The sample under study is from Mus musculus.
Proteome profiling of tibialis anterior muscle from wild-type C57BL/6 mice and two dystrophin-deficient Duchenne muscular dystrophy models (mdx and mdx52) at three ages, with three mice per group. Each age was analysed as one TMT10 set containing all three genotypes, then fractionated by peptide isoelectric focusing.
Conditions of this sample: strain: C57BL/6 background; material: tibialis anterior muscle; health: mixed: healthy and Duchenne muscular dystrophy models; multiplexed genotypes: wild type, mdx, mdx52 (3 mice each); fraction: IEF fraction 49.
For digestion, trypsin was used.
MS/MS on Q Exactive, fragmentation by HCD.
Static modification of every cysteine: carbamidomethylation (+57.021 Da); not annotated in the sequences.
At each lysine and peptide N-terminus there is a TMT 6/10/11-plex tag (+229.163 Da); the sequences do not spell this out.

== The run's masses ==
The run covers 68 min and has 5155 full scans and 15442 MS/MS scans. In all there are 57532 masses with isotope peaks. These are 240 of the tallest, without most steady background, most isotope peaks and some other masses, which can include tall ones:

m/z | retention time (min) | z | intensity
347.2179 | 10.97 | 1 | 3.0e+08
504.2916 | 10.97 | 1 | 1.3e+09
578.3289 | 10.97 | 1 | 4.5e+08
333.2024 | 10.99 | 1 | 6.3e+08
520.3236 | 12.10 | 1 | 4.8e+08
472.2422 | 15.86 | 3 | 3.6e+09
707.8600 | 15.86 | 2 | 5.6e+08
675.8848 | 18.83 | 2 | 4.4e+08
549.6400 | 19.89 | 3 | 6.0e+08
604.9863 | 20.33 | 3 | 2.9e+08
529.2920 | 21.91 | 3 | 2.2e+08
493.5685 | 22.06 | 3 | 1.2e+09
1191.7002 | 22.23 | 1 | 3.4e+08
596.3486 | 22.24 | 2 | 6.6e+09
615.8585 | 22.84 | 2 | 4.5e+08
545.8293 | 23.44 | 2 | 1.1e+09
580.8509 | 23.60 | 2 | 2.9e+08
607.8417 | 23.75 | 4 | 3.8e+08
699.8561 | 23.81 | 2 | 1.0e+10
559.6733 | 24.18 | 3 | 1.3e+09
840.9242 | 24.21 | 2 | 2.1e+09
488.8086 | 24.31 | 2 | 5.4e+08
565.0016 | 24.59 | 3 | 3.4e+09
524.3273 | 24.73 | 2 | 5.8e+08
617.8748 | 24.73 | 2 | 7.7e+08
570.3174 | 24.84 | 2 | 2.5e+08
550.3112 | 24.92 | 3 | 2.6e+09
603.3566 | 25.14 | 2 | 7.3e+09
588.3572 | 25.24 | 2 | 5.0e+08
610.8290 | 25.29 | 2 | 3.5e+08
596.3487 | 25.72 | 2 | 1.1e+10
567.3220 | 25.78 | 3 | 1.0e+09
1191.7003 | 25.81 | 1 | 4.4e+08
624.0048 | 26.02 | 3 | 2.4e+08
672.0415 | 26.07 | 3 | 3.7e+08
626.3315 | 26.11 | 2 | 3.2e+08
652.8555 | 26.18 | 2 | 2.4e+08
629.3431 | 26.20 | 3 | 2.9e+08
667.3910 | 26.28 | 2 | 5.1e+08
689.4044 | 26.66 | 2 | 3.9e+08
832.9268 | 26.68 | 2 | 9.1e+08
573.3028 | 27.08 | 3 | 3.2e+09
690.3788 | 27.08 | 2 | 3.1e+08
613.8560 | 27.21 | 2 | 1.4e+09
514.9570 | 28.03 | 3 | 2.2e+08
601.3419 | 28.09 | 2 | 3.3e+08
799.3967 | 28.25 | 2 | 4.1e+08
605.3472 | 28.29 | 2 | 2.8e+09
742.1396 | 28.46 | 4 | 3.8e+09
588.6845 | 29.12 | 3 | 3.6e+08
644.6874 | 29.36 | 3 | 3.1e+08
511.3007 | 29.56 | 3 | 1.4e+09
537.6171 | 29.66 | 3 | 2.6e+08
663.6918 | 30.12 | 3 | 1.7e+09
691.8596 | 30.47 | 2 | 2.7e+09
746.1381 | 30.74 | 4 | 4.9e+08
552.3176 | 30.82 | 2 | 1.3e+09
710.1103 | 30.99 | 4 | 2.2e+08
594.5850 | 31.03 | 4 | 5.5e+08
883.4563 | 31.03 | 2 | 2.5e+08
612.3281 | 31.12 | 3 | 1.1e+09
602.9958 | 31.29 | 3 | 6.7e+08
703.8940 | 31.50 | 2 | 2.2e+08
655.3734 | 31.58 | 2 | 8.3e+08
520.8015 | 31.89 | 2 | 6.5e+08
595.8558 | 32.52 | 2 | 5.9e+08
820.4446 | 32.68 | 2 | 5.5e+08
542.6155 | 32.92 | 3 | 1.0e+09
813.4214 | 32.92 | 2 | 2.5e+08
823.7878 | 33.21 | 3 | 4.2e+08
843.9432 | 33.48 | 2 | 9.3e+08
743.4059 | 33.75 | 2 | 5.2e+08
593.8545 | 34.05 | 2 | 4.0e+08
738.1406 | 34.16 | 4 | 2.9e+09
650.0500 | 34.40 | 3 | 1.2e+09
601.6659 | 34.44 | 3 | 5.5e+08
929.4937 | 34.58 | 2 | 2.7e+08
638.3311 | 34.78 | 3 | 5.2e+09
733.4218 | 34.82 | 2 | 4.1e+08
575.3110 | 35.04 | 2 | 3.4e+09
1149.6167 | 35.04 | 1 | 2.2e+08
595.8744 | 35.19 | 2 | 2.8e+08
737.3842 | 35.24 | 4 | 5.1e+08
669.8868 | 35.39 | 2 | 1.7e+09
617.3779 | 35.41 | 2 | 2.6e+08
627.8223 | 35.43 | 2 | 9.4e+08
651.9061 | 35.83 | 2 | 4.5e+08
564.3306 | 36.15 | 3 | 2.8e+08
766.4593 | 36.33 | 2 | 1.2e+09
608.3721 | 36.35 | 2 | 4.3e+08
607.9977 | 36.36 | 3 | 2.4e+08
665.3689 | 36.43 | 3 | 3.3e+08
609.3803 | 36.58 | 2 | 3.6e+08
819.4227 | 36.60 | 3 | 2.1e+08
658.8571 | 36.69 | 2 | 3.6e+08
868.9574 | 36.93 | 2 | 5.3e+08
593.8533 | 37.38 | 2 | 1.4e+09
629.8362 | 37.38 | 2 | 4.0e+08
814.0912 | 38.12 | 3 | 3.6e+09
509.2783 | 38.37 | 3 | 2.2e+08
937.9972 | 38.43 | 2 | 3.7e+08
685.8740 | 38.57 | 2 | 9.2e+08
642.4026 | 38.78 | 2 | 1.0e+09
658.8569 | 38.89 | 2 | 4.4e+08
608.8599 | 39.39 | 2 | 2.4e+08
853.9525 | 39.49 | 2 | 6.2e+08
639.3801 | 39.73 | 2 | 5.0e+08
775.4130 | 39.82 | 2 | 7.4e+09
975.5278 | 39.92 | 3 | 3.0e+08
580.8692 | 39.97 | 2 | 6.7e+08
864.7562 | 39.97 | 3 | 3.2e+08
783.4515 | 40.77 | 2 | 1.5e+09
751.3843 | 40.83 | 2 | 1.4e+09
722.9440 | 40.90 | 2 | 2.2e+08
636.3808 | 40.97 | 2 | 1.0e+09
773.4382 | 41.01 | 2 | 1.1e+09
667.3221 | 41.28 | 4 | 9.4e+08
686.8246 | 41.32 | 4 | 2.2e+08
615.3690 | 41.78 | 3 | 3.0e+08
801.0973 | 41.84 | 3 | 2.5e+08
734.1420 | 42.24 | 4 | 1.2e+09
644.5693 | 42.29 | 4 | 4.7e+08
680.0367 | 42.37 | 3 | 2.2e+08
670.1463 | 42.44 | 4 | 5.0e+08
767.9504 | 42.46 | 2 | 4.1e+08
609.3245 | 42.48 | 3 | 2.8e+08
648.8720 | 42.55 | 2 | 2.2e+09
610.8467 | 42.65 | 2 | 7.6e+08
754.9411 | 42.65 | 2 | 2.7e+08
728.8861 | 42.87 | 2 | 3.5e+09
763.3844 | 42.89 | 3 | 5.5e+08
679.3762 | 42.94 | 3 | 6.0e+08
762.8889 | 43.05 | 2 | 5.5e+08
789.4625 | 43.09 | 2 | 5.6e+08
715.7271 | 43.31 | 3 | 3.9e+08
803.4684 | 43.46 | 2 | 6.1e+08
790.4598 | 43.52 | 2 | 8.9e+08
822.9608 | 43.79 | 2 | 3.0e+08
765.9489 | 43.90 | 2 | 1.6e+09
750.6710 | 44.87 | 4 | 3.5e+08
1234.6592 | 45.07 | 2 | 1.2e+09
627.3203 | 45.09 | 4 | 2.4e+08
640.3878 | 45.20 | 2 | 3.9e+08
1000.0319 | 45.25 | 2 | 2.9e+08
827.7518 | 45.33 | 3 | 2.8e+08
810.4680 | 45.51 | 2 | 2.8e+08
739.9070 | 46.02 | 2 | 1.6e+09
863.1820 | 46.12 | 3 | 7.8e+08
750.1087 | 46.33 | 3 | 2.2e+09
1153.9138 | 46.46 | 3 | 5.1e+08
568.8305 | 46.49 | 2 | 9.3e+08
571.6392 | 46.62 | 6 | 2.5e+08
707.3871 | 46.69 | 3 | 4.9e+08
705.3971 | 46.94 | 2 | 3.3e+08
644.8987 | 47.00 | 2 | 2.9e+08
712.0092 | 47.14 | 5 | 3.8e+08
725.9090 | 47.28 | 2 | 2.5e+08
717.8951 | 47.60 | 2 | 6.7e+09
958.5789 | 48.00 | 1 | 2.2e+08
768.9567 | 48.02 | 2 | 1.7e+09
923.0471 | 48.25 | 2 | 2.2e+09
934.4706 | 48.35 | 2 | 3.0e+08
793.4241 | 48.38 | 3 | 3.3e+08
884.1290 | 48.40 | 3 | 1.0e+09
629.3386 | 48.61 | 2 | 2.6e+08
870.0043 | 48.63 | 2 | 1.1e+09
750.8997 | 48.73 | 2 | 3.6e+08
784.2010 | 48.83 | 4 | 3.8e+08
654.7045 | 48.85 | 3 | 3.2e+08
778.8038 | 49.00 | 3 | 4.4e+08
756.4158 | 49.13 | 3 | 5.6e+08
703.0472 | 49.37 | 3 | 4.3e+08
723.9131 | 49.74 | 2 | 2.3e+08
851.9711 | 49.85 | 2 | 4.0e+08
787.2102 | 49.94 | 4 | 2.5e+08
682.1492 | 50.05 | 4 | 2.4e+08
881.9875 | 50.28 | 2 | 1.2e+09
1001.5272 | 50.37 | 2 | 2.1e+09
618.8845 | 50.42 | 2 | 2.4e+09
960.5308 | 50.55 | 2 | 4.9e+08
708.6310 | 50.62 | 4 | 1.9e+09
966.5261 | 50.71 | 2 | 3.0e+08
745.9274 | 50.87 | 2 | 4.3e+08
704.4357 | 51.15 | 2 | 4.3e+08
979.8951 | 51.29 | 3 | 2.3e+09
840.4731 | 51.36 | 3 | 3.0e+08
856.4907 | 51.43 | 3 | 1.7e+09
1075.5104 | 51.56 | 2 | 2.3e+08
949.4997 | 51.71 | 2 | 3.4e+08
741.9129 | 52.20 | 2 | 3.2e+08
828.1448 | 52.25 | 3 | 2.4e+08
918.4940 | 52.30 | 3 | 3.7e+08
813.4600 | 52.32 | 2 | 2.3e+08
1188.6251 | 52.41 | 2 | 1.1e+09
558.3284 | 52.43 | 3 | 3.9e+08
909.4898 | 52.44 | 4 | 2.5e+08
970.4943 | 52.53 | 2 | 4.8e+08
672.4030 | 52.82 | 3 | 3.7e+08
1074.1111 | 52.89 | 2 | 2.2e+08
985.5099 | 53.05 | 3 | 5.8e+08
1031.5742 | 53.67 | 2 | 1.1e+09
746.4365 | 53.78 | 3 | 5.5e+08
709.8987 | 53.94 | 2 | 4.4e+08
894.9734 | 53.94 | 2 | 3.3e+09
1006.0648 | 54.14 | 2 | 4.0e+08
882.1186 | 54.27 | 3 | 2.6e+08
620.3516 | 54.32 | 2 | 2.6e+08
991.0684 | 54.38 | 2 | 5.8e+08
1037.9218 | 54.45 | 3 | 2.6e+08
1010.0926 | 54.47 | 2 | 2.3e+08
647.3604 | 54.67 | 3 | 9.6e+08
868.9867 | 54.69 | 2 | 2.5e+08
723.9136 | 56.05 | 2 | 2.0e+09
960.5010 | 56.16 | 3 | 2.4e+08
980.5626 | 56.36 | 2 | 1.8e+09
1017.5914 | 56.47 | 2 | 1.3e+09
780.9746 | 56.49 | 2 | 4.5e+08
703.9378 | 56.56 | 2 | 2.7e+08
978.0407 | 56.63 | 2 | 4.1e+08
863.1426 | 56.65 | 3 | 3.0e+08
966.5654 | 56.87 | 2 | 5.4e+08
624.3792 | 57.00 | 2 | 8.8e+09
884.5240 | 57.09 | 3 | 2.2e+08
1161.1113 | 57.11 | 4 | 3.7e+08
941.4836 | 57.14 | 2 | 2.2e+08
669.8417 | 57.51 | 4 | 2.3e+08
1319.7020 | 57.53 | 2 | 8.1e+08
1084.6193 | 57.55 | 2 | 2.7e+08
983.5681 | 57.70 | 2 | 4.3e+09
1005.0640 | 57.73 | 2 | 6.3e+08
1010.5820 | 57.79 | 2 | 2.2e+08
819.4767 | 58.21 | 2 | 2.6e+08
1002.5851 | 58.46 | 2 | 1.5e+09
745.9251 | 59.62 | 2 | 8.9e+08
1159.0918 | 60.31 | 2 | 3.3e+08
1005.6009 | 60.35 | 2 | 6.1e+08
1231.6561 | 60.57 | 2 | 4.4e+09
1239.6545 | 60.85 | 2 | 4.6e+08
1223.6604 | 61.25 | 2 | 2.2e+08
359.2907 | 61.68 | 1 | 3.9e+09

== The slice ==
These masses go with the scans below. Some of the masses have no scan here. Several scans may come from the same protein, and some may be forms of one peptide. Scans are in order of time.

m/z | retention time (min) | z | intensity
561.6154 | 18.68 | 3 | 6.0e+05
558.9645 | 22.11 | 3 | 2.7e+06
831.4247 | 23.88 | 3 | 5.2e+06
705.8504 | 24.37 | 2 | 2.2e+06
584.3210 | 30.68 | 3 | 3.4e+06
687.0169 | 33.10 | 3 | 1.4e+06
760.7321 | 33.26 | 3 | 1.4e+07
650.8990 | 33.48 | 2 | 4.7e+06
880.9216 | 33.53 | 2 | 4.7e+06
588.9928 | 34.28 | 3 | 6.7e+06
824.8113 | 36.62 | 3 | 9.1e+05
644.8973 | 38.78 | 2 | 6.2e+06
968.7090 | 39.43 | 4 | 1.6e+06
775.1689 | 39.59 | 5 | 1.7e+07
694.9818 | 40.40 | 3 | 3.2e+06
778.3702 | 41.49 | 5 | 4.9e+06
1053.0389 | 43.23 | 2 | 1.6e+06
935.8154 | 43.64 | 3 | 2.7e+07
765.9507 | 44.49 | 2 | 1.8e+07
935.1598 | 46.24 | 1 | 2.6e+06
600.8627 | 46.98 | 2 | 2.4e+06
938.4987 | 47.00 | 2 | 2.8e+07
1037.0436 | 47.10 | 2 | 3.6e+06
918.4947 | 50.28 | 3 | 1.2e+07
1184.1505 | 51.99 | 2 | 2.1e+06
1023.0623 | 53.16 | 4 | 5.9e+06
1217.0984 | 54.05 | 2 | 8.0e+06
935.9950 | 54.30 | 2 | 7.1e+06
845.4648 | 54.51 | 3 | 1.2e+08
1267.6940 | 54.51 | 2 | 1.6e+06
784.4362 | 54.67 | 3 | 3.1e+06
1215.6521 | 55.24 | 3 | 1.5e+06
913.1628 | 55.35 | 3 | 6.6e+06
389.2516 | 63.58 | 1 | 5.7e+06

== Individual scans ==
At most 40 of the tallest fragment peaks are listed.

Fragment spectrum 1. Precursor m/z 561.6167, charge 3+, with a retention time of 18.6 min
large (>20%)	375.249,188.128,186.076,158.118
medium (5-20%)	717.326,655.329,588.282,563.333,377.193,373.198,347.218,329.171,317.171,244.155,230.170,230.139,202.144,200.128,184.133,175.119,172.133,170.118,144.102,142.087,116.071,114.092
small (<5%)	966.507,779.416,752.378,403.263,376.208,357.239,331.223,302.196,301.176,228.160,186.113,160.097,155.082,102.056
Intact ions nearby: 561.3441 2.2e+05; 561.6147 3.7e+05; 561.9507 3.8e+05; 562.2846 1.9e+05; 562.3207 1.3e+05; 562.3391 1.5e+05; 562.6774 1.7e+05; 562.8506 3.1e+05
Assignments: [(175.119, "y1"), (655.329, "y7"), (752.378, "y8"), (966.507, "y10"), (588.282, "b3"), (717.326, "b4"), (102.056, "imm(E)"), (230.170, "cleaved tag")]
Sequence: DQDELTPGAAGHSR (very likely)
Source protein: Scaffold attachment factor B2 (Safb2, Q80YR5)

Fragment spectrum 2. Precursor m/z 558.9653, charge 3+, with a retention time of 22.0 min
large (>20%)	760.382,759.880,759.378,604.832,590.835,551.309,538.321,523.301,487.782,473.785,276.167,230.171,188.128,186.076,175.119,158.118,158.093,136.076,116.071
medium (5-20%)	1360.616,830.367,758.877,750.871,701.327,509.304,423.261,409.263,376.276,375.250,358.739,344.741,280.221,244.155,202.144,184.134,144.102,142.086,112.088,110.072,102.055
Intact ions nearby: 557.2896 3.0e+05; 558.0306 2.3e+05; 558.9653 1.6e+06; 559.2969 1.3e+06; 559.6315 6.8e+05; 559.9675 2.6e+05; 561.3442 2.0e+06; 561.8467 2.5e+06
Assignments: [(175.119, "y1"), (701.327, "y5"), (830.367, "y6"), (358.739, "b2(2+)"), (423.261, "b3(2+)"), (487.782, "b4(2+)"), (523.301, "b5(2+)"), (604.832, "b6(2+)"), (158.093, "y1-17"), (102.055, "imm(E)"), (112.088, "imm(R-17)"), (136.076, "imm(Y)"), (230.171, "cleaved tag")]
Sequence: KEEEAYYER (near certain)
Source protein: Pre-mRNA-splicing factor 18 (Prpf18, Q8BM39)

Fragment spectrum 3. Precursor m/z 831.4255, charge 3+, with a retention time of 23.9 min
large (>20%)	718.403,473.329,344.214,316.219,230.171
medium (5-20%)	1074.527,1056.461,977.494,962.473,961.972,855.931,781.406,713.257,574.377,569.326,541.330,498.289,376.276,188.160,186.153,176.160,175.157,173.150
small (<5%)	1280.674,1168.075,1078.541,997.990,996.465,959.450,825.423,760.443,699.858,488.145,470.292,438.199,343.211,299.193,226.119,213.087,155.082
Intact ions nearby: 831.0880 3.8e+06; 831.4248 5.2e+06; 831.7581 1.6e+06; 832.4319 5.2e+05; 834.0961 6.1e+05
Assignments: [(376.276, "y1"), (473.329, "y2"), (574.377, "y3"), (760.443, "y5"), (977.494, "y7"), (1078.541, "y8"), (718.403, "y9(2+)"), (855.931, "y11(2+)"), (961.972, "y13(2+)"), (1074.527, "y16(2+)"), (344.214, "b1"), (498.289, "b3"), (569.326, "b4"), (781.406, "b6"), (1056.461, "b8"), (959.450, "b14(2+)"), (343.211, "y4-18(2+)"), (316.219, "a1"), (470.292, "a3"), (541.330, "a4"), (825.423, "precursor-17(3+)"), (155.082, "PG internal"), (213.087, "PN[Deamidated] internal"), (226.119, "PGA internal"), (438.199, "PGAPN[Deamidated] internal"), (488.145, "PN[Deamidated]CD internal"), (230.171, "cleaved tag"), (962.473, "y13(2+) isotope")]
Sequence: NPGAPN[Deamidated]CDKTGCGETPK picked at isotope +1 (very likely)
Source protein: Sarcalumenin (Srl, Q7TQ48)

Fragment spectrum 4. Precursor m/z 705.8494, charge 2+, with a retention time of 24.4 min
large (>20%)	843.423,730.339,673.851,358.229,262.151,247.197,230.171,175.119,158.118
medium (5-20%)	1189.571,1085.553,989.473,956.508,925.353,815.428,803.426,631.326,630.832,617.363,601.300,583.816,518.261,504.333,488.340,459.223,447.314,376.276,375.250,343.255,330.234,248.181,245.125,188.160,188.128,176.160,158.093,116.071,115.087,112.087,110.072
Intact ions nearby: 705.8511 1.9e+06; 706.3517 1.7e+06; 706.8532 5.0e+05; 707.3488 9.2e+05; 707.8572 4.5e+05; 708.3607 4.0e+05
Assignments: [(175.119, "y1"), (262.151, "y2"), (617.363, "y5"), (358.229, "b1"), (518.261, "b2"), (158.093, "y1-17"), (245.125, "y2-17"), (989.473, "y8-64"), (601.300, "b3-64"), (730.339, "b4-64"), (843.423, "b5-64"), (956.508, "b6-64"), (1085.553, "b7-64"), (330.234, "a1"), (673.851, "precursor-64(2+)"), (112.087, "imm(R-17)"), (230.171, "cleaved tag")]
Sequence: QCM[Oxidation]EIIESR (near certain)
Source protein: GA-binding protein subunit beta-1 (Gabpb1, Q00420)

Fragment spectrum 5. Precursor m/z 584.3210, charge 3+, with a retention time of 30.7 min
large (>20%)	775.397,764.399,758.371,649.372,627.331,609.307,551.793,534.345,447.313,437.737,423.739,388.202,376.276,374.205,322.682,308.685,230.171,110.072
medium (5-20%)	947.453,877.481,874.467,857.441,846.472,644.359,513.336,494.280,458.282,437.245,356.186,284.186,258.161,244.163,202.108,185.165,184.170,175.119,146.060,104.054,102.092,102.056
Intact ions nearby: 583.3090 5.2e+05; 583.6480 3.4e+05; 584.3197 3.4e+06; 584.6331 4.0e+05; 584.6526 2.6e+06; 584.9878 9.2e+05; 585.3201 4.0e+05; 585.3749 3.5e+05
Assignments: [(376.276, "y1"), (447.313, "y2"), (534.345, "y3"), (649.372, "y4"), (764.399, "y5"), (877.481, "y6"), (258.161, "b2(2+)"), (644.359, "b3"), (322.682, "b3(2+)"), (775.397, "b4"), (388.202, "b4(2+)"), (874.467, "b5"), (437.737, "b5(2+)"), (494.280, "b6(2+)"), (551.793, "b7(2+)"), (609.307, "b8(2+)"), (627.331, "b3-17"), (758.371, "b4-17"), (857.441, "b5-17"), (846.472, "a5"), (102.056, "imm(E)"), (104.054, "imm(M)"), (230.171, "cleaved tag")]
Sequence: REEMVLDDSAK (near certain)
Source protein: Sarcoplasmic/endoplasmic reticulum calcium ATPase 1 (Atp2a1, Q8R429)

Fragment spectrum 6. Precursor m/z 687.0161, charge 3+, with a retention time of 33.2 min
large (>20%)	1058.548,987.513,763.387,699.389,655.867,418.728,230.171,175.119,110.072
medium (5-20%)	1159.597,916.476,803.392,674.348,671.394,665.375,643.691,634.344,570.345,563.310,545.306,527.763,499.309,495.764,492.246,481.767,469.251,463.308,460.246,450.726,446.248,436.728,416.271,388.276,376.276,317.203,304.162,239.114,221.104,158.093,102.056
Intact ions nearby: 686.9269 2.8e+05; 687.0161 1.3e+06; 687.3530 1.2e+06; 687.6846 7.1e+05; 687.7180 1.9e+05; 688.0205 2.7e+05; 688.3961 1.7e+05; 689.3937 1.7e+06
Assignments: [(175.119, "y1"), (304.162, "y2"), (545.306, "y4"), (674.348, "y5"), (803.392, "y6"), (916.476, "y7"), (987.513, "y8"), (1058.548, "y9"), (1159.597, "y10"), (317.203, "b1"), (416.271, "b2"), (563.310, "b3"), (634.344, "b4"), (763.387, "b5"), (450.726, "b6(2+)"), (158.093, "y1-17"), (499.309, "b3-64"), (570.345, "b4-64"), (699.389, "b5-64"), (492.246, "b7-18(2+)"), (527.763, "b8-18(2+)"), (388.276, "a2"), (221.104, "HT-18 internal"), (239.114, "HT internal"), (102.056, "imm(E)"), (110.072, "imm(H)"), (230.171, "cleaved tag")]
Sequence: SVM[Oxidation]AEHTAALEELQER (near certain)
Source protein: Limbin (Evc2, Q8K1G2)

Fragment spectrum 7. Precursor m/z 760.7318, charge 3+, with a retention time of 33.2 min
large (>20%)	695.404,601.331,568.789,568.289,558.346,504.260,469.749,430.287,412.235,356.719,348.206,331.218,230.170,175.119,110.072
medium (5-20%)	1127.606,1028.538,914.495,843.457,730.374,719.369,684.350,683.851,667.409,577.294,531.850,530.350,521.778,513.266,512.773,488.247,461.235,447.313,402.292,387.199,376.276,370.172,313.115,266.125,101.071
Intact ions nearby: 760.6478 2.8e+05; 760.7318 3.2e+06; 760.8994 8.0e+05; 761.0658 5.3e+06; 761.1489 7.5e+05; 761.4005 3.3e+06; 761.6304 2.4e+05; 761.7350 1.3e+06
Assignments: [(175.119, "y1"), (387.199, "y3"), (488.247, "y4"), (601.331, "y5"), (730.374, "y6"), (843.457, "y7"), (914.495, "y8"), (1028.538, "y9"), (1127.606, "y10"), (331.218, "b1"), (430.287, "b2"), (558.346, "b3"), (695.404, "b4"), (348.206, "b4(2+)"), (412.235, "b5(2+)"), (469.749, "b6(2+)"), (513.266, "b7(2+)"), (577.294, "b8(2+)"), (683.851, "b10(2+)"), (719.369, "b11(2+)"), (370.172, "y3-17"), (461.235, "b6-17(2+)"), (504.260, "b7-18(2+)"), (568.289, "b8-18(2+)"), (402.292, "a2"), (530.350, "a3"), (667.409, "a4"), (266.125, "QH internal"), (101.071, "imm(Q)"), (110.072, "imm(H)"), (230.170, "cleaved tag"), (568.789, "b8-18(2+) isotope"), (684.350, "b10(2+) isotope")]
Sequence: TVQHQDSQVNALEITPDR (near certain)
Source protein: Target of rapamycin complex subunit LST8 (Mlst8, Q9DCJ1)

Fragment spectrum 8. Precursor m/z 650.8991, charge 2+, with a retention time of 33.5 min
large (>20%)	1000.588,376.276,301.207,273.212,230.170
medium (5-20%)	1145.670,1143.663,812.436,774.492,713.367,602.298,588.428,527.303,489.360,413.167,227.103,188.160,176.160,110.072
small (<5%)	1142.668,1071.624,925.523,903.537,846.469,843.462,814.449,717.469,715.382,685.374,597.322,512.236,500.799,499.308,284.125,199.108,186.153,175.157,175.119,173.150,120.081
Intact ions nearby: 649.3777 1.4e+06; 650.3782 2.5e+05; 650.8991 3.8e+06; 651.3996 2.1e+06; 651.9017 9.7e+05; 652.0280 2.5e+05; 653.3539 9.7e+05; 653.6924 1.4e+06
Assignments: [(376.276, "y1"), (489.360, "y2"), (588.428, "y3"), (717.469, "y4"), (774.492, "y5"), (903.537, "y6"), (1000.588, "y7"), (500.799, "y7(2+)"), (301.207, "b1"), (527.303, "b3"), (713.367, "b5"), (812.436, "b6"), (925.523, "b7"), (273.212, "a1"), (499.308, "a3"), (685.374, "a5"), (199.108, "PE-28 internal"), (227.103, "PE internal"), (284.125, "PEG internal"), (413.167, "PEGE internal"), (512.236, "PEGEV internal"), (230.170, "cleaved tag")]
Sequence: APEGEVLK (near certain)
Source protein: Sarcoplasmic/endoplasmic reticulum calcium ATPase 1 (Atp2a1, Q8R429)

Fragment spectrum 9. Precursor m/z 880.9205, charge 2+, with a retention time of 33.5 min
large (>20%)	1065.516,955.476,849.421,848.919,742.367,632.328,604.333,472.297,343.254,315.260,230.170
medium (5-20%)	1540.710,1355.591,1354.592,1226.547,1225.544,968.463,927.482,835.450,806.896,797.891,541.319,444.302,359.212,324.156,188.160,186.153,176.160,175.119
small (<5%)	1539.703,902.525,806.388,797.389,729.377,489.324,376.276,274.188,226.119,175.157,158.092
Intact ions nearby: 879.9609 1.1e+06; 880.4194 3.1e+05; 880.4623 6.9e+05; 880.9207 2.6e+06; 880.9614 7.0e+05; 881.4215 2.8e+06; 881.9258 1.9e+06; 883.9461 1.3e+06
Assignments: [(175.119, "y1"), (274.188, "y2"), (343.254, "b1"), (472.297, "b2"), (632.328, "b3"), (729.377, "b4"), (955.476, "b6"), (158.092, "y1-17"), (742.367, "y7-64"), (968.463, "y9-64"), (1065.516, "y10-64"), (1225.544, "y11-64"), (1354.592, "y12-64"), (315.260, "a1"), (444.302, "a2"), (604.333, "a3"), (927.482, "a6"), (848.919, "precursor-64(2+)"), (226.119, "PAG internal"), (324.156, "PPE internal"), (230.170, "cleaved tag"), (849.421, "precursor-64(2+) isotope"), (1226.547, "y11-64 isotope"), (1355.591, "y12-64 isotope")]
Sequence: LECPPEPAGCM[Oxidation]VR (near certain)
Source protein: Myeloid-associated differentiation marker-like protein 2 (Myadml2, Q08AU7)

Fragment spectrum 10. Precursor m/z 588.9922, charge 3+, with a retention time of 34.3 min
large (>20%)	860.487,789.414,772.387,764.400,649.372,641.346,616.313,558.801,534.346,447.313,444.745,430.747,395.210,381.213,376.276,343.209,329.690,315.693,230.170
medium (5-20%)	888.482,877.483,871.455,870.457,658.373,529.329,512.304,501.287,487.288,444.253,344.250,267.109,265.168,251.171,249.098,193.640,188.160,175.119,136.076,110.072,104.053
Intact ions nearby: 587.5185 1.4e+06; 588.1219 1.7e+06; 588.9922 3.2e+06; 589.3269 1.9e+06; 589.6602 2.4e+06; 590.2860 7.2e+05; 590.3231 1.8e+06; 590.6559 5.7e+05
Compared with scan 5, this peptide measures about 14.01 Da heavier. Shared peaks include that scan's y1, y2, y3, y4, y5 and y6. Moved by the same mass, divided by the ion's charge: that scan's b2(2+) to 265.168, b3 to 658.373, b3(2+) to 329.690, b4 to 789.414, b4(2+) to 395.210.
Assignments: [(376.276, "y1"), (447.313, "y2"), (534.346, "y3"), (649.372, "y4"), (764.400, "y5"), (877.483, "y6"), (193.640, "b1(2+)"), (529.329, "b2"), (265.168, "b2(2+)"), (658.373, "b3"), (329.690, "b3(2+)"), (789.414, "b4"), (395.210, "b4(2+)"), (888.482, "b5"), (444.745, "b5(2+)"), (501.287, "b6(2+)"), (558.801, "b7(2+)"), (616.313, "b8(2+)"), (512.304, "b2-17"), (641.346, "b3-17"), (772.387, "b4-17"), (871.455, "b5-17"), (860.487, "a5"), (104.053, "imm(M)"), (230.170, "cleaved tag")]
Sequence: RE[Methyl]EMVLDDSAK (very likely)
Source protein: Sarcoplasmic/endoplasmic reticulum calcium ATPase 1 (Atp2a1, Q8R429)

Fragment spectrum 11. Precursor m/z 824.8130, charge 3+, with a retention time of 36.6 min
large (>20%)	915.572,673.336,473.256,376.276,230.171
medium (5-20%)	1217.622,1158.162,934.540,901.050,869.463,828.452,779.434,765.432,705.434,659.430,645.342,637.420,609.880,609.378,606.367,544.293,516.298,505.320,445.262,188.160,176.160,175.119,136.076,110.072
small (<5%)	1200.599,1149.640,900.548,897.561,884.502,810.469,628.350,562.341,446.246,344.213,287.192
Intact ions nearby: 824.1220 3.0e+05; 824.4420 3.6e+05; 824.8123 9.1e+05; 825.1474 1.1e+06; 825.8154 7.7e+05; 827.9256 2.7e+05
Assignments: [(376.276, "y1"), (505.320, "y2"), (606.367, "y3"), (705.434, "y4"), (915.572, "y6"), (900.548, "y12(2+)"), (287.192, "b1"), (344.213, "b2"), (473.256, "b3"), (544.293, "b4"), (673.336, "b5"), (869.463, "b7"), (1200.599, "b10"), (779.434, "b11(2+)"), (884.502, "b13(2+)"), (897.561, "y6-18"), (445.262, "a3"), (516.298, "a4"), (645.342, "a5"), (230.171, "cleaved tag")]
Sequence: GGEAEPVTTEKPLVTEK (near certain)
Source protein: Paralemmin-3 (Palm3, A2TJV2)

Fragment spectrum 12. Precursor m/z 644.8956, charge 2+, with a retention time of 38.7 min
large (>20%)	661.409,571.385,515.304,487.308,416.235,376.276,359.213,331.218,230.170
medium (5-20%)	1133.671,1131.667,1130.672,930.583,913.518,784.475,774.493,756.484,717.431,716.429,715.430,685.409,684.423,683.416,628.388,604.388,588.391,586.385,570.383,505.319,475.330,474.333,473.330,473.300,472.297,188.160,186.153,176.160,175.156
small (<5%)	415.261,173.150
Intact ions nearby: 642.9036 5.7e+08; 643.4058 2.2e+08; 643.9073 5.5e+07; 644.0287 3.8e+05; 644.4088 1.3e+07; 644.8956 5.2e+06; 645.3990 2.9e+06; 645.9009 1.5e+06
Assignments: [(376.276, "y1"), (505.319, "y2"), (604.388, "y3"), (661.409, "y4"), (774.493, "y5"), (930.583, "y7"), (359.213, "b1"), (416.235, "b2"), (515.304, "b3"), (628.388, "b4"), (685.409, "b5"), (784.475, "b6"), (913.518, "b7"), (756.484, "y5-18"), (331.218, "a1"), (487.308, "a3"), (230.170, "cleaved tag")]
Sequence: EGVLGVEK (very likely)
Source protein: AP-3 complex subunit delta-1 (Ap3d1, O54774)

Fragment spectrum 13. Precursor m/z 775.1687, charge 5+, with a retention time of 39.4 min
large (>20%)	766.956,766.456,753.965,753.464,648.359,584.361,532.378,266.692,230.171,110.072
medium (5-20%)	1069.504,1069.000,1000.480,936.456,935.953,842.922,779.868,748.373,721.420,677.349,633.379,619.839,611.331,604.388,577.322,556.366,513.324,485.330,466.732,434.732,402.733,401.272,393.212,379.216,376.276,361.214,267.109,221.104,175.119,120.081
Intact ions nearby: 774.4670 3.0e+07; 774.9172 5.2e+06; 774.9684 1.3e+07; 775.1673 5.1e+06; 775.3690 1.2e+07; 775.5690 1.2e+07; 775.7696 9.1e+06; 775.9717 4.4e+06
Assignments: [(175.119, "y1"), (532.378, "y2"), (266.692, "y2(2+)"), (619.839, "y9(2+)"), (677.349, "y10(2+)"), (842.922, "y13(2+)"), (935.953, "y15(2+)"), (1000.480, "y16(2+)"), (1069.000, "y17(2+)"), (577.322, "b3"), (648.359, "b4"), (393.212, "b5(2+)"), (466.732, "b6(2+)"), (611.331, "y9-17(2+)"), (513.324, "b3-64"), (584.361, "b4-64"), (721.420, "b5-64"), (267.109, "HE internal"), (110.072, "imm(H)"), (120.081, "imm(F)"), (230.171, "cleaved tag"), (936.456, "y15(2+) isotope"), (1069.504, "y17(2+) isotope")]
Sequence: M[Oxidation]TVAHM[Oxidation]WFDNQIHEADTTEDQSGATFDKR (very likely)
Source protein: Sodium/potassium-transporting ATPase subunit alpha-2 (Atp1a2, Q6PIE5)

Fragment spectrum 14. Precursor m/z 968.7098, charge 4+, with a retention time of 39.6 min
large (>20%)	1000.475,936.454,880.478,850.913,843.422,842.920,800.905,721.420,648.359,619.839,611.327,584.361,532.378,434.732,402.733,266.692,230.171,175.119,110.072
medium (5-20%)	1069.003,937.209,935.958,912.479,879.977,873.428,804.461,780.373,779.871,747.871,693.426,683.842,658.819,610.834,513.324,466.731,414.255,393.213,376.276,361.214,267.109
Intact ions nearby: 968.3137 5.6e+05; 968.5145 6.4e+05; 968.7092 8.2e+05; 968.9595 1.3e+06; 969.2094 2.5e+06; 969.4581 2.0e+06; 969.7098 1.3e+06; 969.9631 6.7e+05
Same neutral mass as scan 13, in a different charge state and at about the same time. The peaks in common include scan 13's y1, y2, y2(2+), y9(2+), y13(2+), y15(2+), y16(2+) and y17(2+).
Assignments: [(175.119, "y1"), (532.378, "y2"), (266.692, "y2(2+)"), (619.839, "y9(2+)"), (842.920, "y13(2+)"), (935.958, "y15(2+)"), (1000.475, "y16(2+)"), (1069.003, "y17(2+)"), (648.359, "b4"), (393.213, "b5(2+)"), (466.731, "b6(2+)"), (610.834, "y9-18(2+)"), (611.327, "y9-17(2+)"), (414.255, "b2-64"), (513.324, "b3-64"), (584.361, "b4-64"), (721.420, "b5-64"), (267.109, "HE internal"), (110.072, "imm(H)"), (230.171, "cleaved tag"), (843.422, "y13(2+) isotope"), (936.454, "y15(2+) isotope")]
Sequence: M[Oxidation]TVAHM[Oxidation]WFDNQIHEADTTEDQSGATFDKR (very likely)
Source protein: Sodium/potassium-transporting ATPase subunit alpha-2 (Atp1a2, Q6PIE5)

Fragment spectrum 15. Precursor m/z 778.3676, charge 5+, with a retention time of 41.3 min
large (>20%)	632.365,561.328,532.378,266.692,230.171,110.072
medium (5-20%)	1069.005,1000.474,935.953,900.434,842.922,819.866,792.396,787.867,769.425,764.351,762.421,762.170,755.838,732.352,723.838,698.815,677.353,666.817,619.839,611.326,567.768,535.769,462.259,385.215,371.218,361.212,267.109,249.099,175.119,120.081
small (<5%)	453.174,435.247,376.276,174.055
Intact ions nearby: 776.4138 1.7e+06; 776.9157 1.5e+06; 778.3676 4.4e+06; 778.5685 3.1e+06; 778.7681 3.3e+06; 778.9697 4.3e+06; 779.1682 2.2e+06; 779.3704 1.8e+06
Relative to scan 14, this peptide measures about 15.99 Da heavier. Recurring here: that scan's y1, y2, y2(2+), y9(2+), y13(2+), y15(2+), y16(2+) and y17(2+).
Assignments: [(175.119, "y1"), (532.378, "y2"), (266.692, "y2(2+)"), (619.839, "y9(2+)"), (677.353, "y10(2+)"), (792.396, "y12(2+)"), (842.922, "y13(2+)"), (900.434, "y14(2+)"), (935.953, "y15(2+)"), (1000.474, "y16(2+)"), (1069.005, "y17(2+)"), (361.212, "b1"), (462.259, "b2"), (561.328, "b3"), (632.365, "b4"), (769.425, "b5"), (385.215, "b5(2+)"), (567.768, "b7(2+)"), (698.815, "b9(2+)"), (755.838, "b10(2+)"), (819.866, "b11(2+)"), (611.326, "y9-17(2+)"), (249.099, "HE-18 internal"), (267.109, "HE internal"), (453.174, "HEAD internal"), (110.072, "imm(H)"), (120.081, "imm(F)"), (230.171, "cleaved tag")]
Sequence: MTVAHM[Oxidation]W[Dioxidation]FDNQIHEADTTEDQSGATFDKR (very likely)
Source protein: Sodium/potassium-transporting ATPase subunit alpha-2 (Atp1a2, Q6PIE5)

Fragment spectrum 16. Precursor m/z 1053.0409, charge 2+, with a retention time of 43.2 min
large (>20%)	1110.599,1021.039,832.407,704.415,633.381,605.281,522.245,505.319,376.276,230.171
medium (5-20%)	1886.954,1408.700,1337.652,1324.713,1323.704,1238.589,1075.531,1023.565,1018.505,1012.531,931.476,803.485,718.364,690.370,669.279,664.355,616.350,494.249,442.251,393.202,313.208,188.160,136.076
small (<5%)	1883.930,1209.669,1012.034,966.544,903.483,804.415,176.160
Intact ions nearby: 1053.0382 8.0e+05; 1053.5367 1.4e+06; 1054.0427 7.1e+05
Assignments: [(376.276, "y1"), (505.319, "y2"), (633.381, "y3"), (704.415, "y4"), (803.485, "y5"), (966.544, "y6"), (1023.565, "y7"), (1110.599, "y8"), (1209.669, "y9"), (1323.704, "y10"), (393.202, "b1"), (522.245, "b2"), (669.279, "b3"), (616.350, "y3-17"), (605.281, "b3-64"), (718.364, "b4-64"), (832.407, "b5-64"), (931.476, "b6-64"), (1018.505, "b7-64"), (1075.531, "b8-64"), (1238.589, "b9-64"), (1408.700, "b11-64"), (494.249, "a2"), (1021.039, "precursor-64(2+)"), (136.076, "imm(Y)"), (230.171, "cleaved tag")]
Sequence: M[Dioxidation]EM[Oxidation]INVSGYVAQEK (very likely)
Source protein: Lon protease homolog, mitochondrial (Lonp1, Q8CGK3)

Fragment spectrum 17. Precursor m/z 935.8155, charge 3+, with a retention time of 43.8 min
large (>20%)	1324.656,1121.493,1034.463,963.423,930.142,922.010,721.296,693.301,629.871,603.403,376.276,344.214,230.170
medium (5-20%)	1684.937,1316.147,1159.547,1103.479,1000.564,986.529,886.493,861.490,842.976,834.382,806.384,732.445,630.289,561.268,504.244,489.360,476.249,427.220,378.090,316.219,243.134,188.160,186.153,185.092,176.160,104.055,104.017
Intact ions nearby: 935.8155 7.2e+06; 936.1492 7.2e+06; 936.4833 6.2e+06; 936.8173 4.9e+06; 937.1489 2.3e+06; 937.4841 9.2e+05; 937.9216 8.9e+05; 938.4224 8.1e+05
Assignments: [(376.276, "y1"), (489.360, "y2"), (603.403, "y3"), (732.445, "y4"), (861.490, "y5"), (629.871, "y8(2+)"), (1684.937, "y12"), (842.976, "y12(2+)"), (886.493, "y13(2+)"), (922.010, "y14(2+)"), (986.529, "y15(2+)"), (344.214, "b1"), (504.244, "b2"), (561.268, "b3"), (721.296, "b4"), (834.382, "b5"), (963.423, "b6"), (1034.463, "b7"), (1121.493, "b8"), (1000.564, "y6-17"), (1103.479, "b8-18"), (316.219, "a1"), (476.249, "a2"), (693.301, "a4"), (806.384, "a5"), (930.142, "precursor-17(3+)"), (185.092, "SP internal"), (243.134, "LE internal"), (378.090, "CGC internal"), (427.220, "PSLE internal"), (230.170, "cleaved tag")]
Sequence: NCGCLEASPSLEQLREENLK (near certain)
Source protein: Arginine--tRNA ligase, cytoplasmic (Rars1, Q9D0I9)

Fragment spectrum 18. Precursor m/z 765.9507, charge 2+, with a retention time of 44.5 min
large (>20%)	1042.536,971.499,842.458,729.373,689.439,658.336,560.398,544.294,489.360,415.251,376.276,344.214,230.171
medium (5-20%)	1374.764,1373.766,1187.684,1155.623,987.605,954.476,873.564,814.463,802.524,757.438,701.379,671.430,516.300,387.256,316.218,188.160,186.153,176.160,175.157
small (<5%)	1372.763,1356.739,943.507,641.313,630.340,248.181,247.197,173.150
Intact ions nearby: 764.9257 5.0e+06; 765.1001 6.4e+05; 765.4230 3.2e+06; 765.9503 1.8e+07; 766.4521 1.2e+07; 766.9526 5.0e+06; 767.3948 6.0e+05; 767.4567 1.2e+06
Assignments: [(376.276, "y1"), (489.360, "y2"), (560.398, "y3"), (689.439, "y4"), (802.524, "y5"), (873.564, "y6"), (987.605, "y7"), (1187.684, "y9"), (344.214, "b1"), (415.251, "b2"), (544.294, "b3"), (658.336, "b4"), (729.373, "b5"), (842.458, "b6"), (971.499, "b7"), (1042.536, "b8"), (1155.623, "b9"), (671.430, "y4-18"), (641.313, "b4-17"), (954.476, "b7-17"), (316.218, "a1"), (387.256, "a2"), (516.300, "a3"), (630.340, "a4"), (701.379, "a5"), (814.463, "a6"), (943.507, "a7"), (757.438, "precursor-17(2+)"), (230.171, "cleaved tag")]
Sequence: NAENAIEALK (near certain)
Source protein: Sarcoplasmic/endoplasmic reticulum calcium ATPase 1 (Atp2a1, Q8R429) (or a close relative)

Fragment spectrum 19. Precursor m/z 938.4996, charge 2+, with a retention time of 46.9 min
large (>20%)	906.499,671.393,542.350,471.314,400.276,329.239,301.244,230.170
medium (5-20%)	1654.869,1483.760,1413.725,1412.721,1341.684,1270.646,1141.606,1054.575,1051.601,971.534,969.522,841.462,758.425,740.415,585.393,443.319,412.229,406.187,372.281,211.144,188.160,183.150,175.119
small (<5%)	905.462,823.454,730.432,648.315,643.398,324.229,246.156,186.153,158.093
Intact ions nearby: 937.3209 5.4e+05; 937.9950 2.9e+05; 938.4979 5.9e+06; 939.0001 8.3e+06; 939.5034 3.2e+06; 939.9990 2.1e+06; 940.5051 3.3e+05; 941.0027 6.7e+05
Assignments: [(175.119, "y1"), (246.156, "y2"), (406.187, "y3"), (648.315, "y5"), (971.534, "y8"), (329.239, "b1"), (400.276, "b2"), (471.314, "b3"), (542.350, "b4"), (671.393, "b5"), (758.425, "b6"), (905.462, "b7"), (158.093, "y1-17"), (1054.575, "y9-64"), (1141.606, "y10-64"), (1270.646, "y11-64"), (1341.684, "y12-64"), (1412.721, "y13-64"), (1483.760, "y14-64"), (740.415, "b6-18"), (841.462, "b7-64"), (1051.601, "b9-64"), (301.244, "a1"), (372.281, "a2"), (443.319, "a3"), (643.398, "a5"), (730.432, "a6"), (906.499, "precursor-64(2+)"), (183.150, "PL-28 internal"), (211.144, "PL internal"), (324.229, "PLL internal"), (230.170, "cleaved tag"), (1413.725, "y13-64 isotope")]
Sequence: VAAAESM[Oxidation]PLLLECAR (near certain)
Source protein: Importin-5 (Ipo5, Q8BKC5)

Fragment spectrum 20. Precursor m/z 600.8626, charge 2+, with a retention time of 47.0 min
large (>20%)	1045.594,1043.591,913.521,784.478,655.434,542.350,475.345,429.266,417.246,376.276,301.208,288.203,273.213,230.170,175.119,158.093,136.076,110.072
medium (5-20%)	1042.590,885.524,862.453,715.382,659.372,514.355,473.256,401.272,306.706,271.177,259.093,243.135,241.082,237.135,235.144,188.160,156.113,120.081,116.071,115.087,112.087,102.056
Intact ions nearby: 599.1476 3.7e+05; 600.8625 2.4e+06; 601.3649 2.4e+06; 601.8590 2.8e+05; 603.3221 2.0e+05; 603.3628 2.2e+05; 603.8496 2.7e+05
Assignments: [(175.119, "y1"), (288.203, "y2"), (417.246, "y3"), (659.372, "y5"), (301.208, "b1"), (429.266, "b2"), (542.350, "b3"), (655.434, "b4"), (784.478, "b5"), (913.521, "b6"), (158.093, "y1-17"), (271.177, "y2-17"), (273.213, "a1"), (401.272, "a2"), (514.355, "a3"), (885.524, "a6"), (241.082, "EE-18 internal"), (243.135, "LE internal"), (259.093, "EE internal"), (102.056, "imm(E)"), (112.087, "imm(R-17)"), (230.170, "cleaved tag")]
Sequence: AQLLEELR (near certain)
Source protein: Probable thioesterase PNKD (Pnkd, Q69ZP3)

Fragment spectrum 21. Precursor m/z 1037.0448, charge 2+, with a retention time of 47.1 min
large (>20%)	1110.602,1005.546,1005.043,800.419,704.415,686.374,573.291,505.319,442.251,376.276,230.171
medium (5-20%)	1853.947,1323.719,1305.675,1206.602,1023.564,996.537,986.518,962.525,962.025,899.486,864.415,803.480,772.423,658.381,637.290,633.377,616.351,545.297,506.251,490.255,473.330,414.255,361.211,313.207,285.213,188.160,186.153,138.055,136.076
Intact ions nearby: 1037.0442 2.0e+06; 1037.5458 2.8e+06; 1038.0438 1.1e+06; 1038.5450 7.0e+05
Compared with scan 16, this peptide measures about 31.99 Da lighter. Shared peaks include that scan's y1, y2, y3, y4, y5, y7, y8 and y10. Shifted by that mass: scan 16's b1 to 361.211, b2 to 490.255, b3 to 637.290.
Assignments: [(376.276, "y1"), (505.319, "y2"), (633.377, "y3"), (704.415, "y4"), (803.480, "y5"), (1023.564, "y7"), (1110.602, "y8"), (1323.719, "y10"), (361.211, "b1"), (490.255, "b2"), (637.290, "b3"), (864.415, "b5"), (616.351, "y3-17"), (573.291, "b3-64"), (686.374, "b4-64"), (800.419, "b5-64"), (899.486, "b6-64"), (986.518, "b7-64"), (1206.602, "b9-64"), (1305.675, "b10-64"), (1005.043, "precursor-64(2+)"), (136.076, "imm(Y)"), (230.171, "cleaved tag"), (1005.546, "precursor-64(2+) isotope")]
Sequence: MEM[Oxidation]INVSGYVAQEK (very likely)
Source protein: Lon protease homolog, mitochondrial (Lonp1, Q8CGK3)

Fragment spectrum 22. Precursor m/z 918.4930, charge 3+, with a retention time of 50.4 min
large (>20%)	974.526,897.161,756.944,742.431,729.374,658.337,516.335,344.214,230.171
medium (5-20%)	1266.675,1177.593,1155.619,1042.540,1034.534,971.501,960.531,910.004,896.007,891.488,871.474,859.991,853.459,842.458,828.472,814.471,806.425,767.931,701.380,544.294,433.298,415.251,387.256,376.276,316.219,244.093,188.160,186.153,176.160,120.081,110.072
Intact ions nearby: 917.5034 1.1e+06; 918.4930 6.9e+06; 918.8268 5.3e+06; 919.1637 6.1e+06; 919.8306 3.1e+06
Against scan 18, this peptide measures about 1222.57 Da heavier. Shared peaks include that scan's b3, b4, b5, b6, b7, b8, b9 and y1.
Assignments: [(376.276, "y1"), (433.298, "y2"), (806.425, "y5"), (344.214, "b1"), (415.251, "b2"), (544.294, "b3"), (658.337, "b4"), (729.374, "b5"), (842.458, "b6"), (971.501, "b7"), (1042.540, "b8"), (1155.619, "b9"), (756.944, "b10(2+)"), (828.472, "b11(2+)"), (910.004, "b12(2+)"), (974.526, "b13(2+)"), (516.335, "y3-64"), (742.431, "y5-64"), (871.474, "y6-64"), (1034.534, "y7-64"), (1177.593, "y8-64"), (316.219, "a1"), (387.256, "a2"), (701.380, "a5"), (897.161, "precursor-64(3+)"), (244.093, "EN internal"), (230.171, "cleaved tag")]
Sequence: NAENAIEALKE[Methyl]YEPEM[Oxidation]GK (likely); or NAENAIEALKE[Methyl]YEP[Oxidation]EMGK (long shot)
The peaks do not settle the modification site.
Source protein: Sarcoplasmic/endoplasmic reticulum calcium ATPase 1 (Atp2a1, Q8R429) (or a close relative)

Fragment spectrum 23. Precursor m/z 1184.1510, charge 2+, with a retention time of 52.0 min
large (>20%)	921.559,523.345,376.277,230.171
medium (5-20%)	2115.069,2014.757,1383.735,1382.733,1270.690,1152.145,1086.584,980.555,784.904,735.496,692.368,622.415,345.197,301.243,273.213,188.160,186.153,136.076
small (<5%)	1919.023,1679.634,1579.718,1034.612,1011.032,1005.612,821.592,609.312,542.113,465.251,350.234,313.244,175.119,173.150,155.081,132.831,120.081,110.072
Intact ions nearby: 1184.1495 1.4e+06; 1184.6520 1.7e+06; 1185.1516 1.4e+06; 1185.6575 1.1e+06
Assignments: [(376.277, "y1"), (523.345, "y2"), (622.415, "y3"), (735.496, "y4"), (921.559, "y6"), (1270.690, "y9"), (345.197, "b1"), (1382.733, "b8-64"), (1152.145, "precursor-64(2+)"), (120.081, "imm(F)"), (230.171, "cleaved tag")]
Sequence: DKM[Oxidation]TFFSDGELVFK (near certain)
Source protein: Sarcalumenin (Srl, Q7TQ48)

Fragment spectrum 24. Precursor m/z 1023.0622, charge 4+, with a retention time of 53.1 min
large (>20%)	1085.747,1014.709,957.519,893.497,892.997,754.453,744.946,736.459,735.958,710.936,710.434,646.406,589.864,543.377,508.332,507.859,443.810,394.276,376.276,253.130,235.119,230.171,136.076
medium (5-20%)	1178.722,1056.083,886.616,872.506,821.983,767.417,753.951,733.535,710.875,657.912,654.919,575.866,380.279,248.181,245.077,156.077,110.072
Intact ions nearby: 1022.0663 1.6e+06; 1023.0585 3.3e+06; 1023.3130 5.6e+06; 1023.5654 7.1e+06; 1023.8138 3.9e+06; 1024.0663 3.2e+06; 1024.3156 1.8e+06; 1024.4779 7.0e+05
Assignments: [(376.276, "y1"), (733.535, "y2"), (1014.709, "y5"), (507.859, "y5(2+)"), (1085.747, "y6"), (543.377, "y6(2+)"), (657.912, "y8(2+)"), (735.958, "y10(2+)"), (821.983, "y12(2+)"), (872.506, "y13(2+)"), (394.276, "b3(2+)"), (886.616, "b4"), (443.810, "b4(2+)"), (508.332, "b5(2+)"), (1178.722, "b6"), (589.864, "b6(2+)"), (646.406, "b7(2+)"), (710.434, "b8(2+)"), (753.951, "b9(2+)"), (892.997, "b11(2+)"), (957.519, "b12(2+)"), (744.946, "b9-18(2+)"), (245.077, "DE internal"), (136.076, "imm(Y)"), (230.171, "cleaved tag"), (710.936, "b8(2+) isotope"), (736.459, "y10(2+) isotope"), (754.453, "b9(2+) isotope"), (893.497, "b11(2+) isotope")]
Sequence: SKIVEYLQSYDEITAM[Oxidation]TGDGVNDAPALKK (near certain)
Source protein: Sarcoplasmic/endoplasmic reticulum calcium ATPase 1 (Atp2a1, Q8R429)

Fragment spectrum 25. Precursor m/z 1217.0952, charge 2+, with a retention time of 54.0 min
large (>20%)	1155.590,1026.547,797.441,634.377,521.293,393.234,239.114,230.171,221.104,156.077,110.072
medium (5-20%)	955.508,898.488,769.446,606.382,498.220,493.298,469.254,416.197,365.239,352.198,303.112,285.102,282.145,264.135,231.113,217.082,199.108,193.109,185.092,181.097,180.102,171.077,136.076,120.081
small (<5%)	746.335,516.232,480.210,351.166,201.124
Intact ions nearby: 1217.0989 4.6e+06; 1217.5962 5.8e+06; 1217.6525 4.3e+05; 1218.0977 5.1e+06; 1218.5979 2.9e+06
Assignments: [(156.077, "y1"), (303.112, "y2"), (416.197, "y3"), (393.234, "b1"), (521.293, "b2"), (634.377, "b3"), (797.441, "b4"), (898.488, "b5"), (955.508, "b6"), (1026.547, "b7"), (1155.590, "b8"), (239.114, "y2-64"), (285.102, "y2-18"), (352.198, "y3-64"), (365.239, "a1"), (493.298, "a2"), (606.382, "a3"), (769.446, "a4"), (181.097, "PT-18 internal"), (199.108, "PT internal"), (201.124, "TV internal"), (217.082, "SE internal"), (516.232, "PTTSE internal"), (110.072, "imm(H)"), (120.081, "imm(F)"), (136.076, "imm(Y)"), (230.171, "cleaved tag")]
Sequence: YQLYTGAEPTTSEFTVLM[Oxidation]H (near certain)
Source protein: Sarcalumenin (Srl, Q7TQ48)

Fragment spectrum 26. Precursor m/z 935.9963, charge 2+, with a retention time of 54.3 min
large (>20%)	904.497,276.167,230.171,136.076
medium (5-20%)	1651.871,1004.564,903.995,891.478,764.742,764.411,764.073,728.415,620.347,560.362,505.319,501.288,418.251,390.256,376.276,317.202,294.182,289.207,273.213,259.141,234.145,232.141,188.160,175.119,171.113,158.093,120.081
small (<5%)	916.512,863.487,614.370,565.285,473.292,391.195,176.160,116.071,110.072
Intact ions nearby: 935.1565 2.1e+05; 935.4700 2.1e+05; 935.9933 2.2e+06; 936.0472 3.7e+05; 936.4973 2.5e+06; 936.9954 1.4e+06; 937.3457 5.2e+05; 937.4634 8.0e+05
Assignments: [(175.119, "y1"), (276.167, "y2"), (391.195, "y3"), (916.512, "y8"), (317.202, "b1"), (418.251, "b2"), (565.285, "b3"), (158.093, "y1-17"), (259.141, "y2-17"), (501.288, "b3-64"), (614.370, "b4-64"), (728.415, "b5-64"), (891.478, "b6-64"), (1004.564, "b7-64"), (289.207, "a1"), (390.256, "a2"), (903.995, "precursor-64(2+)"), (171.113, "LG internal"), (136.076, "imm(Y)"), (230.171, "cleaved tag"), (904.497, "precursor-64(2+) isotope")]
Sequence: STM[Oxidation]INYLLGLEDTR (near certain)
Source protein: Sarcalumenin (Srl, Q7TQ48)

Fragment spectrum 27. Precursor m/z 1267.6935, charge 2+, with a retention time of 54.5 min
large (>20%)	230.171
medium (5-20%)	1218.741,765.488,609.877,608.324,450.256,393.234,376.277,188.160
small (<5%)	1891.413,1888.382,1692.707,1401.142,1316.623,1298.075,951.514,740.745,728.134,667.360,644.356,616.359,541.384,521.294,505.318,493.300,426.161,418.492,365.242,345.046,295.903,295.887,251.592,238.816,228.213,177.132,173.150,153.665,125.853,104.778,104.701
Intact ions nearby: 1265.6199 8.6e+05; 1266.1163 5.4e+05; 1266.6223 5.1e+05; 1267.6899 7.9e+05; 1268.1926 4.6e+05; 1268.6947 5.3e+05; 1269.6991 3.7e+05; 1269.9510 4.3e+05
Assignments: [(376.277, "y1"), (505.318, "y2"), (1218.741, "y6"), (393.234, "b1"), (450.256, "b2"), (521.294, "b3"), (608.324, "b4"), (1316.623, "b10"), (616.359, "y3-18"), (365.242, "a1"), (493.300, "a3"), (230.171, "cleaved tag")]
Sequence: YGASFGEFIDKLNEEK (very likely)
Source protein: ATP synthase peripheral stalk subunit b, mitochondrial (Atp5pb, Q9CQQ7)

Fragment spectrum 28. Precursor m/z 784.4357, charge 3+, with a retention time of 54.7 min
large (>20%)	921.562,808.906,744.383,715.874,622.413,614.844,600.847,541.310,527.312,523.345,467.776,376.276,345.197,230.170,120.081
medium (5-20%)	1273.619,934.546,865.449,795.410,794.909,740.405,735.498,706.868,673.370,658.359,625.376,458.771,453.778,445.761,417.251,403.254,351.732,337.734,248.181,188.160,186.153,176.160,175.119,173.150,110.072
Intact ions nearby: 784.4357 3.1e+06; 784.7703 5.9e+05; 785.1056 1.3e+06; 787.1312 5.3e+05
Against scan 23, the neutral mass is about 16.00 Da lighter. Shared peaks include that scan's b1, y1, y2, y3, y4 and y6.
Assignments: [(376.276, "y1"), (523.345, "y2"), (622.413, "y3"), (735.498, "y4"), (921.562, "y6"), (345.197, "b1"), (351.732, "b2(2+)"), (417.251, "b3(2+)"), (934.546, "b4"), (467.776, "b4(2+)"), (541.310, "b5(2+)"), (614.844, "b6(2+)"), (658.359, "b7(2+)"), (715.874, "b8(2+)"), (744.383, "b9(2+)"), (808.906, "b10(2+)"), (865.449, "b11(2+)"), (458.771, "b4-18(2+)"), (706.868, "b8-18(2+)"), (120.081, "imm(F)"), (230.170, "cleaved tag")]
Sequence: DKMTFFSDGELVFK (near certain)
Source protein: Sarcalumenin (Srl, Q7TQ48)

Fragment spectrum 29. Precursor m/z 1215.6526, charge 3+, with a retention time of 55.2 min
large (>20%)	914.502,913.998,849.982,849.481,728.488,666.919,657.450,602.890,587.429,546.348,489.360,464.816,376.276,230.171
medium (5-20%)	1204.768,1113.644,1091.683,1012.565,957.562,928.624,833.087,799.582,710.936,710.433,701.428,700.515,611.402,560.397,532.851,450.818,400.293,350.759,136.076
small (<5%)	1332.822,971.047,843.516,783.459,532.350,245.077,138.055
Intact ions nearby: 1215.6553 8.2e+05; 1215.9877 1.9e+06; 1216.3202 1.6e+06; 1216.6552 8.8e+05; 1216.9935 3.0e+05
Assignments: [(376.276, "y1"), (489.360, "y2"), (560.397, "y3"), (657.450, "y4"), (728.488, "y5"), (843.516, "y6"), (957.562, "y7"), (1113.644, "y9"), (587.429, "b1"), (700.515, "b2"), (350.759, "b2(2+)"), (799.582, "b3"), (400.293, "b3(2+)"), (928.624, "b4"), (464.816, "b4(2+)"), (1091.683, "b5"), (546.348, "b5(2+)"), (1204.768, "b6"), (602.890, "b6(2+)"), (1332.822, "b7"), (666.919, "b7(2+)"), (710.433, "b8(2+)"), (849.481, "b10(2+)"), (913.998, "b11(2+)"), (701.428, "b8-18(2+)"), (783.459, "b9-17(2+)"), (245.077, "DE internal"), (136.076, "imm(Y)"), (230.171, "cleaved tag"), (710.936, "b8(2+) isotope"), (849.982, "b10(2+) isotope"), (914.502, "b11(2+) isotope")]
Sequence: KIVEYLQSYDEITAM[Oxidation]TGDGVNDAPALK (near certain)
Source protein: Sarcoplasmic/endoplasmic reticulum calcium ATPase 1 (Atp2a1, Q8R429)

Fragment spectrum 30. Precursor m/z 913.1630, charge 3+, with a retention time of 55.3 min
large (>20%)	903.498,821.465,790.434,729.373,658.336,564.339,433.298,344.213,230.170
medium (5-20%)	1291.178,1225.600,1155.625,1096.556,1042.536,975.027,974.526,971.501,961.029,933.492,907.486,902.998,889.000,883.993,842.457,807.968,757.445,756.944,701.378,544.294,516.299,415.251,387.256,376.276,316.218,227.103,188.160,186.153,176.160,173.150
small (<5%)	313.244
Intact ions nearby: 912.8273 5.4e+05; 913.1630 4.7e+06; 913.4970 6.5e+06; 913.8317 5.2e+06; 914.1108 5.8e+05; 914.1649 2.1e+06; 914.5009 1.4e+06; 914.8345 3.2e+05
Compared with scan 18, the neutral mass is about 1206.58 Da heavier. Shared peaks include that scan's b3, b4, b5, b6, b7, b8, b9 and y1.
Assignments: [(376.276, "y1"), (433.298, "y2"), (564.339, "y3"), (790.434, "y5"), (933.492, "y6"), (1096.556, "y7"), (1225.600, "y8"), (883.993, "y11(2+)"), (344.213, "b1"), (415.251, "b2"), (544.294, "b3"), (658.336, "b4"), (729.373, "b5"), (842.457, "b6"), (971.501, "b7"), (1042.536, "b8"), (1155.625, "b9"), (756.944, "b10(2+)"), (821.465, "b11(2+)"), (902.998, "b12(2+)"), (974.526, "b13(2+)"), (316.218, "a1"), (387.256, "a2"), (516.299, "a3"), (701.378, "a5"), (907.486, "precursor-17(3+)"), (227.103, "PE internal"), (230.170, "cleaved tag"), (757.445, "b10(2+) isotope"), (903.498, "b12(2+) isotope"), (975.027, "b13(2+) isotope")]
Sequence: NAENAIEALKEYE[Methyl]PEMGK (very likely)
Source protein: Sarcoplasmic/endoplasmic reticulum calcium ATPase 1 (Atp2a1, Q8R429) (or a close relative)

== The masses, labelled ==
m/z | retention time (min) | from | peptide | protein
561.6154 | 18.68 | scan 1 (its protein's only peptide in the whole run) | DQDELTPGAAGHSR | Safb2 (rests on one peptide)
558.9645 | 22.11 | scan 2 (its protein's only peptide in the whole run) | KEEEAYYER | Prpf18 (rests on one peptide)
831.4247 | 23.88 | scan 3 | NPGAPN[Deamidated]CDKTGCGETPK picked at isotope +1 | Srl
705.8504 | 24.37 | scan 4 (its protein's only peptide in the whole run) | QCM[Oxidation]EIIESR | Gabpb1 (rests on one peptide)
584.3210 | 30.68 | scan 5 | REEMVLDDSAK | Atp2a1
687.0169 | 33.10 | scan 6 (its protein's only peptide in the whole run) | SVM[Oxidation]AEHTAALEELQER | Evc2 (rests on one peptide)
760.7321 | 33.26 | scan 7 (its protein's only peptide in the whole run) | TVQHQDSQVNALEITPDR | Mlst8 (rests on one peptide)
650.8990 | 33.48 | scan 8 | APEGEVLK | Atp2a1
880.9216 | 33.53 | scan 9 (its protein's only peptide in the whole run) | LECPPEPAGCM[Oxidation]VR | Myadml2 (rests on one peptide)
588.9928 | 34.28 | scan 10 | RE[Methyl]EMVLDDSAK | Atp2a1
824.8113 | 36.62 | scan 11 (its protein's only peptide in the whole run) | GGEAEPVTTEKPLVTEK | Palm3 (rests on one peptide)
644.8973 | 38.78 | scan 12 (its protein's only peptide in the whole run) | EGVLGVEK | Ap3d1 (rests on one peptide)
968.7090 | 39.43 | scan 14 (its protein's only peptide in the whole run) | M[Oxidation]TVAHM[Oxidation]WFDNQIHEADTTEDQSGATFDKR | Atp1a2 (rests on one peptide)
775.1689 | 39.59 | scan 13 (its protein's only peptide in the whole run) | M[Oxidation]TVAHM[Oxidation]WFDNQIHEADTTEDQSGATFDKR | Atp1a2 (rests on one peptide)
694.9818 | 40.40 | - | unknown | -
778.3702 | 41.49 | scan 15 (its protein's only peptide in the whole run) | MTVAHM[Oxidation]W[Dioxidation]FDNQIHEADTTEDQSGATFDKR | Atp1a2 (rests on one peptide)
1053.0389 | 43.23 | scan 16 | M[Dioxidation]EM[Oxidation]INVSGYVAQEK | Lonp1
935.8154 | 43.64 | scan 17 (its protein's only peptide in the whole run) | NCGCLEASPSLEQLREENLK | Rars1 (rests on one peptide)
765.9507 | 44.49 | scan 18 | NAENAIEALK | Atp2a1 (or a close relative)
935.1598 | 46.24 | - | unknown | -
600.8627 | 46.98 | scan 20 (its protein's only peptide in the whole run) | AQLLEELR | Pnkd (rests on one peptide)
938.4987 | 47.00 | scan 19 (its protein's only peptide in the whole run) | VAAAESM[Oxidation]PLLLECAR | Ipo5 (rests on one peptide)
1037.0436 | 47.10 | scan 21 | MEM[Oxidation]INVSGYVAQEK | Lonp1
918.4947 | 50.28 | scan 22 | NAENAIEALKE[Methyl]YEPEM[Oxidation]GK (site uncertain) | Atp2a1 (or a close relative)
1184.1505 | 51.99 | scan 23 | DKM[Oxidation]TFFSDGELVFK | Srl
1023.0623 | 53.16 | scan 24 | SKIVEYLQSYDEITAM[Oxidation]TGDGVNDAPALKK | Atp2a1
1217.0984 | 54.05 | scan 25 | YQLYTGAEPTTSEFTVLM[Oxidation]H | Srl
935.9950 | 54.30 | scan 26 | STM[Oxidation]INYLLGLEDTR | Srl
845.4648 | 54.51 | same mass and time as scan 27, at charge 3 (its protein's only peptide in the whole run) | YGASFGEFIDKLNEEK | Atp5pb (rests on one peptide)
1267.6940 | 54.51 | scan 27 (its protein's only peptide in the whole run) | YGASFGEFIDKLNEEK | Atp5pb (rests on one peptide)
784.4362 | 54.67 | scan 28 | DKMTFFSDGELVFK | Srl
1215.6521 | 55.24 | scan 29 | KIVEYLQSYDEITAM[Oxidation]TGDGVNDAPALK | Atp2a1
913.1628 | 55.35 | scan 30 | NAENAIEALKEYE[Methyl]PEMGK | Atp2a1 (or a close relative)
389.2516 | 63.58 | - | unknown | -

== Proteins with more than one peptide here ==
- Scans 3, 23, 25, 26 and 28: 4 peptides of Sarcalumenin (Srl, Q7TQ48). These scans cover residues 106-138, 355-368 and 450-466 of its 472 residues.
- Scans 5, 8, 10, 18, 22, 24, 29 and 30: 6 peptides of Sarcoplasmic/endoplasmic reticulum calcium ATPase 1 (Atp2a1, Q8R429). These scans cover residues 111-128, 390-397, 573-583 and 685-713 of its 994 residues. 2 of the peptides could also come from a close relative.